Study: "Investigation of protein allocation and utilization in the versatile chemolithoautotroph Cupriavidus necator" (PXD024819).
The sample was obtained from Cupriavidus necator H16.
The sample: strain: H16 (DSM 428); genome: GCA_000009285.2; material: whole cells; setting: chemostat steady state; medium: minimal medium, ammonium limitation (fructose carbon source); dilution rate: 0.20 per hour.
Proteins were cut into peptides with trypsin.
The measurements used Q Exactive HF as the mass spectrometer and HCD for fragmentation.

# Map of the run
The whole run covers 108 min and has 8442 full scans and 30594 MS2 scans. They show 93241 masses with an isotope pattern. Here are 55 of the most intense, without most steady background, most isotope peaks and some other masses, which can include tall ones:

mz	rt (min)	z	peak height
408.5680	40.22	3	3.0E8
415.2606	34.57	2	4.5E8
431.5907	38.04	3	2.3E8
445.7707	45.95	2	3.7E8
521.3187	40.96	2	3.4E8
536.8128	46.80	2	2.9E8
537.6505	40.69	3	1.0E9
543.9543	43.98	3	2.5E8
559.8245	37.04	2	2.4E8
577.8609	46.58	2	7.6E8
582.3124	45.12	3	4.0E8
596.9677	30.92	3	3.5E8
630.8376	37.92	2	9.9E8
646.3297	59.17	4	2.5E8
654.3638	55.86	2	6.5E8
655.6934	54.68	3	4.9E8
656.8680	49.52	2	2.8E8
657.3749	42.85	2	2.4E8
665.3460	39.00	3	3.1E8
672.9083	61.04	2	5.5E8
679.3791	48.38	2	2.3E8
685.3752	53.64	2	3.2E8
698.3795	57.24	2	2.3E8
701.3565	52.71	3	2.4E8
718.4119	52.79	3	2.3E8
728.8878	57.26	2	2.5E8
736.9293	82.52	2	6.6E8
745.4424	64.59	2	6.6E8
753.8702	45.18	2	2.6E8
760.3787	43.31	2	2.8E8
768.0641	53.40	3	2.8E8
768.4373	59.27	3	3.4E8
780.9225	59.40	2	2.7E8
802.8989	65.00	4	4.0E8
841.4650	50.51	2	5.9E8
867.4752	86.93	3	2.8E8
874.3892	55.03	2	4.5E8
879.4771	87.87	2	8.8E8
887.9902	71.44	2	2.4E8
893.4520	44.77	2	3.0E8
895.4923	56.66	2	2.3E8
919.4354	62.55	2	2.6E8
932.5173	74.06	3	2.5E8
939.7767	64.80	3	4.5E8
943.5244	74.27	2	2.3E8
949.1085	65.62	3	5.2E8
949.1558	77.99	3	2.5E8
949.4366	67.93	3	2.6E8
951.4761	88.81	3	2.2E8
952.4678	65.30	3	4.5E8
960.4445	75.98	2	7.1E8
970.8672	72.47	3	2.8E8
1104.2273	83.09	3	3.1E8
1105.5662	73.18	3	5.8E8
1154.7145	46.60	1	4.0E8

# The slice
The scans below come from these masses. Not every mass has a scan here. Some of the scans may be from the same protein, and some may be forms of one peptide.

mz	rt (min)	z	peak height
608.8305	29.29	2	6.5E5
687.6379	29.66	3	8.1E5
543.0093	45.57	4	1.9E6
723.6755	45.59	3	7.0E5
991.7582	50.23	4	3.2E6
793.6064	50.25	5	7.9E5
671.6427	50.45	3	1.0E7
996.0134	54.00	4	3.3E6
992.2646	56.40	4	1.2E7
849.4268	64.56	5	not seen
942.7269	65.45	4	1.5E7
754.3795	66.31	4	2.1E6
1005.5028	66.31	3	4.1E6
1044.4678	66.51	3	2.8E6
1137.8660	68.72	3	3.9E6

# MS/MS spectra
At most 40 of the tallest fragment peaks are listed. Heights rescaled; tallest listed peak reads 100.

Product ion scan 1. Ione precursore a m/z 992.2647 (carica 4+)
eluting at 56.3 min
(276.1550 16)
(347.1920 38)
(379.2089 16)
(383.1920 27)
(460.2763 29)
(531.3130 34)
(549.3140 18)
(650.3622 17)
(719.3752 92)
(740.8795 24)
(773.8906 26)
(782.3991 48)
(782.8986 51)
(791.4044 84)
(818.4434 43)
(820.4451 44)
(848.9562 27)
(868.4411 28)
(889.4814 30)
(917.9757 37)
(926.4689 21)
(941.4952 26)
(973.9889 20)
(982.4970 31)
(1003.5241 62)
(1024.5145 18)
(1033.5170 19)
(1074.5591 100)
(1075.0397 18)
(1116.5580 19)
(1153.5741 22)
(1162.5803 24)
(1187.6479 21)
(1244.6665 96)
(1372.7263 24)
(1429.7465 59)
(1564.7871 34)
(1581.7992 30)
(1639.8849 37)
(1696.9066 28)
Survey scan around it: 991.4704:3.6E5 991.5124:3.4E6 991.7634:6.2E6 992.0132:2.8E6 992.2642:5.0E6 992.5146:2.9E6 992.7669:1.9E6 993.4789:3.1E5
Peak identities: 276.16: y2, 347.19: y3, 379.21: b3, 383.19: internal PGVE, 460.28: y4, 531.31: y5, 549.31: b5, 650.36: b6, 719.38: y7, 740.88: b14^2, 782.40: b15-H2O^2, 782.90: b15-NH3^2, 791.40: b15^2, 818.44: y8, 820.45: y17^2, 848.96: y18^2, 868.44: b17^2, 889.48: y9, 917.98: b18^2, 941.50: b9, 973.99: b19-NH3^2, 982.50: b19^2, 1003.52: y10, 1024.51: b20-NH3^2, 1074.56: y11, 1075.04: b21-NH3^2, 1153.57: b23-H2O^2, 1162.58: b23^2, 1187.65: y12, 1244.67: y13, 1372.73: y14, 1429.75: y15, 1564.79: b15-NH3, 1581.80: b15, 1639.88: y17, 1696.91: y18
ID: QLHAVTPGHPEVDVTPGVETTTGPLGQGLANAVGMALAEK at M+3 (confident, 99%)
Protein: Transketolase, plasmid (cbbTP, P21726)

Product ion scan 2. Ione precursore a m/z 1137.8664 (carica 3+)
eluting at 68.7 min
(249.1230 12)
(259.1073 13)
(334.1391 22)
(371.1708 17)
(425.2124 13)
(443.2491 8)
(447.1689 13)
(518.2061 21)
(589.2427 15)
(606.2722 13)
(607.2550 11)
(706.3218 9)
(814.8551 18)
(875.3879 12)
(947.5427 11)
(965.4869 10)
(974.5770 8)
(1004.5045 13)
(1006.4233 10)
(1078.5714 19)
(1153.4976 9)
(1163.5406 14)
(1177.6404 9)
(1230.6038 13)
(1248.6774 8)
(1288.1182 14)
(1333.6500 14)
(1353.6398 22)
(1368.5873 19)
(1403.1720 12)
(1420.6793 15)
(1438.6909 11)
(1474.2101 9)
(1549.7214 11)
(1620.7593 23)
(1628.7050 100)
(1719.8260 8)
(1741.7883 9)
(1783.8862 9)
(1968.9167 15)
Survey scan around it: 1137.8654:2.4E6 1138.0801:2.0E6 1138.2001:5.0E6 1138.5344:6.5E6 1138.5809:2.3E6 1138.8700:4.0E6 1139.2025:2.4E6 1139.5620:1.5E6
Peak identities: 249.12: a2, 259.11: b2-H2O, 334.14: b3, 425.21: y3, 447.17: b4-H2O, 518.21: b5-H2O, 589.24: b6-H2O, 607.26: b6, 706.32: b7, 814.86: y14^2, 875.39: y7, 1006.42: y8, 1153.50: y9, 1230.60: y23^2, 1288.12: y24^2, 1353.64: y25^2, 1368.59: y12, 1403.17: y26^2, 1438.69: y27^2, 1474.21: y28^2, 1628.71: y14, 1741.79: y15, 1783.89: b18, 1968.92: y18
ID: EFGMAAVMN[+0.9840]GIALHGGLIPYGGTFMTFSDYSR (fairly confident, 90%)
Protein: Transketolase, plasmid (cbbTP, P21726)

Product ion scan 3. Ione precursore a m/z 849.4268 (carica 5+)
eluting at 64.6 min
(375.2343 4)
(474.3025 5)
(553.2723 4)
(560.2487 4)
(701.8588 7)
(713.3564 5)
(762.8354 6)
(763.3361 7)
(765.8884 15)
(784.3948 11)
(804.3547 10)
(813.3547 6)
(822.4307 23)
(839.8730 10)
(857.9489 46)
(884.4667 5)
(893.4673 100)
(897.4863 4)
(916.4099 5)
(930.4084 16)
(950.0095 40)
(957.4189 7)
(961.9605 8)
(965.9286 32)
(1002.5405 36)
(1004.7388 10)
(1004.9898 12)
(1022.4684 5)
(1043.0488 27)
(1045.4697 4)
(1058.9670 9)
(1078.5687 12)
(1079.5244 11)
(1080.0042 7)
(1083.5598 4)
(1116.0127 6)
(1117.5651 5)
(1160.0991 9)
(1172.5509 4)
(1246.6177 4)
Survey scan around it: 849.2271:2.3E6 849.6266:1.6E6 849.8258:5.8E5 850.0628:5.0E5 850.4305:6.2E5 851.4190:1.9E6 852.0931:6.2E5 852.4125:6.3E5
Peak identities: 375.23: y3, 474.30: y4, 553.27: internal PNNQV, 701.86: y12^2, 765.89: y13^2, 822.43: y14^2, 857.95: y15^2, 884.47: y16-H2O^2, 893.47: y16^2, 950.01: y17^2, 961.96: b17^2, 1002.54: y9, 1043.05: y18^2, 1078.57: y19^2, 1117.57: y10, 1160.10: y20^2, 1246.62: y11
ID: LIPNNQVWRPC[+57.0215]DGAETAYAWLAALQREN[+0.9840]GPTC[+57.0215]LVLSR at M+2 (leaning, 80%)
Protein: Transketolase, plasmid (cbbTP, P21726), if the peptide is right

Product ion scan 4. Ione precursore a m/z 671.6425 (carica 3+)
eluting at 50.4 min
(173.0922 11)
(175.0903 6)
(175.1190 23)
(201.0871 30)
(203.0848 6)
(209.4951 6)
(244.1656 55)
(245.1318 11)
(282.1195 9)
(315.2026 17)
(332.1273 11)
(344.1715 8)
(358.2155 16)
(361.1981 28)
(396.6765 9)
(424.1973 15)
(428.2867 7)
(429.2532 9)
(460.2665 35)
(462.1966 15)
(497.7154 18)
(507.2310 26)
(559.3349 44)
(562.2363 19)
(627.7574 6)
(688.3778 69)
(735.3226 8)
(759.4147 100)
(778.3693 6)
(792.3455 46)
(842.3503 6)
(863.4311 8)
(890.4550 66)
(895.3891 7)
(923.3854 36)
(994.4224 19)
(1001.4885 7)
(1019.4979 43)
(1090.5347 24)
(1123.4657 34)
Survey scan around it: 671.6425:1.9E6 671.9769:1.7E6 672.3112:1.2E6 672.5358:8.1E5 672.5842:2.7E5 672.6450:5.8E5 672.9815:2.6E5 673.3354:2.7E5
Peak identities: 173.09: internal AE-CO, 175.09: internal MA-CO, 175.12: y1, 201.09: internal AE, 203.08: internal MA, 282.12: b3, 332.13: internal MAE, 344.17: y2-NH3, 361.20: y2, 396.68: b9^2, 460.27: y3, 462.20: b10^2, 497.72: b11^2, 507.23: b6, 559.33: y4, 562.24: b12^2, 627.76: b13^2, 688.38: y5, 735.32: b8, 759.41: y6, 792.35: b9, 890.46: y7, 895.39: a10, 923.39: b10, 994.42: b11, 1001.49: y8-H2O, 1019.50: y8, 1090.53: y9, 1123.47: b12
ID: SGHPGAPMGMAEMAEVVWR (confident, 99%)
Protein: Transketolase, plasmid (cbbTP, P21726)

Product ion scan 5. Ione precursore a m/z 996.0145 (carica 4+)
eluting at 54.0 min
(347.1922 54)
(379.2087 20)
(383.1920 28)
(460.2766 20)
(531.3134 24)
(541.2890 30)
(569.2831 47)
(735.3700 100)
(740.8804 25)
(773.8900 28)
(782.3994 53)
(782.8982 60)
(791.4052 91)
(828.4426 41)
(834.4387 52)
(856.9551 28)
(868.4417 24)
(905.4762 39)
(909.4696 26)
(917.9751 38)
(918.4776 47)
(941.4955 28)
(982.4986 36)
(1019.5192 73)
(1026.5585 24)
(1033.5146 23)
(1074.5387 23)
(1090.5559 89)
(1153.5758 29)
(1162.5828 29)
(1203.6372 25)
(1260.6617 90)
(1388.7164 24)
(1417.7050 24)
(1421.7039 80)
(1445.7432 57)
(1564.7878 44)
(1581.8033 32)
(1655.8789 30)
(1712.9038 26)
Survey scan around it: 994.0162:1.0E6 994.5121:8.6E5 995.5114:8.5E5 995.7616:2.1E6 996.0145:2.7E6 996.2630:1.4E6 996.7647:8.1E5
Peak identities: 347.19: y3, 379.21: b3, 383.19: internal PGVE, 460.28: y4, 531.31: y5, 735.37: y7, 740.88: b14^2, 782.40: b15-H2O^2, 782.90: b15-NH3^2, 791.41: b15^2, 828.44: y17^2, 834.44: y8, 856.96: y18^2, 868.44: b17^2, 905.48: y9, 909.47: b18-NH3^2, 917.98: b18^2, 918.48: b18^2 iso1, 941.50: b9, 982.50: b19^2, 1019.52: y10, 1026.56: y11-CH4SO, 1074.54: b21-H2O^2, 1090.56: y11, 1153.58: b23-H2O^2, 1162.58: b23^2, 1203.64: y12, 1260.66: y13, 1388.72: y14, 1445.74: y15, 1564.79: b15-NH3, 1581.80: b15, 1655.88: y17, 1712.90: y18
ID: QLHAVTPGHPEVDVTPGVETTTGPLGQGLANAVGM[+15.9949]ALAEK at M+2 (confident, 99%)
Protein: Transketolase, plasmid (cbbTP, P21726)

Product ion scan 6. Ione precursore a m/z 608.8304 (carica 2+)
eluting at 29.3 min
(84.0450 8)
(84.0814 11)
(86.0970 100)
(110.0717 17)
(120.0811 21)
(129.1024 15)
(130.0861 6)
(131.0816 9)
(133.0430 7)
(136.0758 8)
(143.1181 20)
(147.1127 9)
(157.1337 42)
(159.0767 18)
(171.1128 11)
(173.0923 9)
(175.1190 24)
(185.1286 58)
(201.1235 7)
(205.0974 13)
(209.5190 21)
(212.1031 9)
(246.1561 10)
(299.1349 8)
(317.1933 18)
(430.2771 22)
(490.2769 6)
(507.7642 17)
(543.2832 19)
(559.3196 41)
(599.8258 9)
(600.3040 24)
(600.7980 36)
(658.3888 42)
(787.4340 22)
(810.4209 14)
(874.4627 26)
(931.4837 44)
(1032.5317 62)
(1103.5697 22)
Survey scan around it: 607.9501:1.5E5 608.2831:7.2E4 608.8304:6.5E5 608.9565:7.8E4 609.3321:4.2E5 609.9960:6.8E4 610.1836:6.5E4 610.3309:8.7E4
Peak identities: 84.05: imm. E-H2O, 86.10: imm. L/I, 131.08: internal TG-CO, 157.13: a2, 159.08: internal TG, 173.09: internal AT, 175.12: y1, 185.13: b2, 246.16: y2, 317.19: y3, 430.28: y4, 507.76: y10-H2O^2, 543.28: y11-H2O^2, 559.32: y5, 599.83: prec-H2O^2, 658.39: y6, 787.43: y7, 874.46: y8, 931.48: y9, 1032.53: y10, 1103.57: y11
ID: IATGSEVEIAAR (confident, 99%)
Protein: Transketolase, plasmid (cbbTP, P21726)

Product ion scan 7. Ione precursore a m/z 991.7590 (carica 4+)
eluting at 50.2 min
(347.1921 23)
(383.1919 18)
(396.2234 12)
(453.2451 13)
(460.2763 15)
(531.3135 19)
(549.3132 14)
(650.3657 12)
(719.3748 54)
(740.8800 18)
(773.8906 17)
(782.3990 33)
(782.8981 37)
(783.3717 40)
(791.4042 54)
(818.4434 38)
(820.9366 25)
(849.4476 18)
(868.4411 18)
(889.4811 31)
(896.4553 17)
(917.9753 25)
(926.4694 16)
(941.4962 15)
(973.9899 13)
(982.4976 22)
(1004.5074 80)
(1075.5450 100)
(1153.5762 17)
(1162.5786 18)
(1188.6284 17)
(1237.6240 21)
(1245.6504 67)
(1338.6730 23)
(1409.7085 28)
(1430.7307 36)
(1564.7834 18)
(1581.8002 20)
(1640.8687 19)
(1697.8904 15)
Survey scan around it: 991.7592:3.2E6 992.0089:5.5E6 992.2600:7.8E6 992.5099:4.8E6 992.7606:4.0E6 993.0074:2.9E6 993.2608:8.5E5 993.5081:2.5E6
Peak identities: 347.19: y3, 383.19: internal PGVE, 396.22: internal PLGQ, 453.25: internal PLGQG, 460.28: y4, 531.31: y5, 549.31: b5, 650.37: b6, 719.37: y7, 740.88: b14^2, 782.40: b15-H2O^2, 782.90: b15-NH3^2, 791.40: b15^2, 818.44: y8, 820.94: y17^2, 849.45: y18^2, 868.44: b17^2, 889.48: y9, 917.98: b18^2, 941.50: b9, 973.99: b19-NH3^2, 982.50: b19^2, 1004.51: y10, 1075.55: y11, 1153.58: b23-H2O^2, 1162.58: b23^2, 1188.63: y12, 1245.65: y13, 1430.73: y15, 1564.78: b15-NH3, 1581.80: b15, 1640.87: y17, 1697.89: y18
ID: QLHAVTPGHPEVDVTPGVETTTGPLGQGLAN[+0.9840]AVGMALAEK (confident, 99%)
Protein: Transketolase, plasmid (cbbTP, P21726)

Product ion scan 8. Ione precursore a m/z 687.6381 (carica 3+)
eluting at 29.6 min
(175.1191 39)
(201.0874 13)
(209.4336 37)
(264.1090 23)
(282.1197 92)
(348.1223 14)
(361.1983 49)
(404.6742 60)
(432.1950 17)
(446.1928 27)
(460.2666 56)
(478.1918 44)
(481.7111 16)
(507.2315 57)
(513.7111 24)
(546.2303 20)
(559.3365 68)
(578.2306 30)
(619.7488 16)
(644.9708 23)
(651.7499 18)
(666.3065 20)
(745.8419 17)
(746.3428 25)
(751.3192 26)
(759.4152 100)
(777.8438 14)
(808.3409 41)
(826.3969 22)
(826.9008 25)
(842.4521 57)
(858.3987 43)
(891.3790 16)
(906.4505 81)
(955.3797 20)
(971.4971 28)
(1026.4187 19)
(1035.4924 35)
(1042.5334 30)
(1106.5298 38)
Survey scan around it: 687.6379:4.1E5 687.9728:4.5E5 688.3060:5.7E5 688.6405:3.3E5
Against scan 4, this peptide measures about 47.99 Da heavier. Recurring here: scan 4's b3, b6, y1, y2, y3, y4 and y6. Shifted by that mass, divided by the ion's charge: that scan's b13^2 to 651.75.
Peak identities: 175.12: y1, 201.09: internal AE, 264.11: b3-H2O, 282.12: b3, 348.12: internal AEM[+15.9949], 361.20: y2, 460.27: y3, 478.19: b10^2, 507.23: b6, 513.71: b11^2, 559.34: y4, 578.23: b12^2, 651.75: b13^2, 666.31: prec-CH4SO^3, 745.84: y13-CH4SO^2, 746.34: y13-CH4SO^2 iso1, 759.42: y6, 777.84: y13^2, 842.45: y7-CH4SO, 906.45: y7, 955.38: b10, 971.50: y8-CH4SO, 1026.42: b11, 1035.49: y8, 1042.53: y9-CH4SO, 1106.53: y9
ID: SGHPGAPM[+31.9898]GMAEM[+15.9949]AEVVWR (tentative, 60%) or SGHPGAPMGM[+31.9898]AEM[+15.9949]AEVVWR (doubtful, 30%)
The doubt is over which residue is modified.
Protein: Transketolase, plasmid (cbbTP, P21726)

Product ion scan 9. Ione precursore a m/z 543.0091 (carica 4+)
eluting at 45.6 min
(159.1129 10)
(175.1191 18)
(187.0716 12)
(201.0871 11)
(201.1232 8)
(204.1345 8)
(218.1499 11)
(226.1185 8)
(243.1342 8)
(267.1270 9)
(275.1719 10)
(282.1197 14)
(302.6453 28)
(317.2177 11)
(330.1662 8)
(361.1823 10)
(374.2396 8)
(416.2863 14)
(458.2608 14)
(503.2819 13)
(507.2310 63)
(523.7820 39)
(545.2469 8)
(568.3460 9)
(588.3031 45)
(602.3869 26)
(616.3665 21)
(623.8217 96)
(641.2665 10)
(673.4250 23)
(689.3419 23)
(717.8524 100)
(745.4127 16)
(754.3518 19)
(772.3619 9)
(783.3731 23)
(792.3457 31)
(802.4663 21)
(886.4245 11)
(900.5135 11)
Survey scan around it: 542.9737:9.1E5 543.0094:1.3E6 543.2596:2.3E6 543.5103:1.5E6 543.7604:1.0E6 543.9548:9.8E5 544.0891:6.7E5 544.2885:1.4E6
Compared with scan 4, this peptide measures about 156.10 Da heavier. Recurring here: scan 4's b3, b6, b9 and y1. Moved by the same mass: that scan's y3 to 616.37 (y4 here).
Peak identities: 175.12: y1, 226.12: internal PGA, 282.12: b3, 302.65: b7^2, 458.26: y7^2, 507.23: b6, 523.78: y8^2, 588.30: y9^2, 616.37: y4, 623.82: y10^2, 689.34: y11^2, 717.85: y12^2, 783.37: y13^2, 792.35: b9
ID: SGHPGAPMGMAEMAEVVWRR (confident, 99%)
Protein: Transketolase, plasmid (cbbTP, P21726)
Looks chimeric with: EAFHSSILELEVAGK (3+), giving 201.09: b2, 204.13: y2, 275.17: y3, 374.24: y4, 503.28: y5, 745.41: y7, 772.36: b7

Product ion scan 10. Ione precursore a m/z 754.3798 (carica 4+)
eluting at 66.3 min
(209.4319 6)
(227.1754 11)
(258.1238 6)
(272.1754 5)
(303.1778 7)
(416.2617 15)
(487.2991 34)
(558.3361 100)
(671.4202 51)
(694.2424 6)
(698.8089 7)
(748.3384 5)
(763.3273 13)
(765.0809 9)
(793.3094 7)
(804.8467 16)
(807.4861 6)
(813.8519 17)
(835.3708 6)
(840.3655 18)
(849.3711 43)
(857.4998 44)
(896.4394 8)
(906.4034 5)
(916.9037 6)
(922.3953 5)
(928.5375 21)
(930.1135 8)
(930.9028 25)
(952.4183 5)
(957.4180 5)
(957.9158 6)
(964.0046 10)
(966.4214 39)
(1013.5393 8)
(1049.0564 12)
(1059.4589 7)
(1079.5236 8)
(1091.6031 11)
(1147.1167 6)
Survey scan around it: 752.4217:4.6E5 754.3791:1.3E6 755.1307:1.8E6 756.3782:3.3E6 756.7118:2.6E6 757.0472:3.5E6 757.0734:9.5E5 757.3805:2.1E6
Peak identities: 227.18: b2, 258.12: internal AW, 303.18: y2, 416.26: y3, 487.30: y4, 558.34: y5, 671.42: y6, 857.50: y7, 928.54: y8, 930.11: y24^3, 1091.60: y9
ID: LIPNN[+0.9840]QVWRPC[+57.0215]DGAETAYAWLAALQR (doubtful, 20%) or LIPN[+0.9840]NQVWRPC[+57.0215]DGAETAYAWLAALQR (doubtful, 20%)
The doubt is over which residue is modified.
Protein: Transketolase, plasmid (cbbTP, P21726), if the peptide is right

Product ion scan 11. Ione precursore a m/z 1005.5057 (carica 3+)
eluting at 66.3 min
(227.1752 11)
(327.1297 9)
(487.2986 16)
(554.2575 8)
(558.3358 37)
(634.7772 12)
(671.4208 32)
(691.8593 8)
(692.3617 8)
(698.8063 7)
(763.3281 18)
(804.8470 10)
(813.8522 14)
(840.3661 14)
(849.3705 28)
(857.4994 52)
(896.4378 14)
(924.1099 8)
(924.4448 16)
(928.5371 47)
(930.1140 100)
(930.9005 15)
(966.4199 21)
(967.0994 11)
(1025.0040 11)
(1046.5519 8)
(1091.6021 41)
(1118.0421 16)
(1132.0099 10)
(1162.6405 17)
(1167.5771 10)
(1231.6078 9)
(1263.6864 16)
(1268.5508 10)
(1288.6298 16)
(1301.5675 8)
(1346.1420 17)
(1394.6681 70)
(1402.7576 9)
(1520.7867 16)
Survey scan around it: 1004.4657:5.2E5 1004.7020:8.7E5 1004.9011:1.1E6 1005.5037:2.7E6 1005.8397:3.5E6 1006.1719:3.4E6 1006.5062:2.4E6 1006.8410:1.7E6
Peak identities: 227.18: b2, 327.13: internal PN[+0.9840]N, 487.30: y4, 554.26: internal PN[+0.9840]NQV, 558.34: y5, 671.42: y6, 857.50: y7, 928.54: y8, 930.11: y24^3, 1025.00: y18^2, 1091.60: y9, 1118.04: y19^2, 1162.64: y10, 1167.58: y20^2, 1231.61: y21^2, 1263.69: y11, 1288.63: y22^2, 1346.14: y23^2, 1394.67: y24^2, 1520.79: y14
ID: LIPN[+0.9840]NQVWRPC[+57.0215]DGAETAYAWLAALQR (fairly confident, 85%)
Protein: Transketolase, plasmid (cbbTP, P21726)

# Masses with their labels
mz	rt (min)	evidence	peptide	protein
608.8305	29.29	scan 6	IATGSEVEIAAR	cbbTP
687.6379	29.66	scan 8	SGHPGAPM[+31.9898]GMAEM[+15.9949]AEVVWR (site uncertain)	cbbTP
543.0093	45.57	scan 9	SGHPGAPMGMAEMAEVVWRR	cbbTP
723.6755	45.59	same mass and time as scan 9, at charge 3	SGHPGAPMGMAEMAEVVWRR	cbbTP
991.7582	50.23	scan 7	QLHAVTPGHPEVDVTPGVETTTGPLGQGLAN[+0.9840]AVGMALAEK	cbbTP
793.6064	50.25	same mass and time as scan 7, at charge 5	QLHAVTPGHPEVDVTPGVETTTGPLGQGLAN[+0.9840]AVGMALAEK	cbbTP
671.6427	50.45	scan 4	SGHPGAPMGMAEMAEVVWR	cbbTP
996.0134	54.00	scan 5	QLHAVTPGHPEVDVTPGVETTTGPLGQGLANAVGM[+15.9949]ALAEK at M+2	cbbTP
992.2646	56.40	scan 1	QLHAVTPGHPEVDVTPGVETTTGPLGQGLANAVGMALAEK at M+3	cbbTP
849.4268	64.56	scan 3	LIPNNQVWRPC[+57.0215]DGAETAYAWLAALQREN[+0.9840]GPTC[+57.0215]LVLSR at M+2 (uncertain)	cbbTP, if the peptide is right
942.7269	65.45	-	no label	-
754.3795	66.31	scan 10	LIPNN[+0.9840]QVWRPC[+57.0215]DGAETAYAWLAALQR (only a guess)	cbbTP, if the peptide is right
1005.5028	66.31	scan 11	LIPN[+0.9840]NQVWRPC[+57.0215]DGAETAYAWLAALQR	cbbTP
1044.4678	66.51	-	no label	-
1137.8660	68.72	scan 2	EFGMAAVMN[+0.9840]GIALHGGLIPYGGTFMTFSDYSR	cbbTP

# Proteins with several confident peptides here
- Scans 1, 2, 4, 5, 6, 7, 8, 9 and 11: 6 peptides of Transketolase, plasmid (cbbTP, P21726). These scans cover residues 30-49, 98-137, 417-448, 490-515 and 560-571 of its 670 residues. Scans 3 and 10 may belong here too.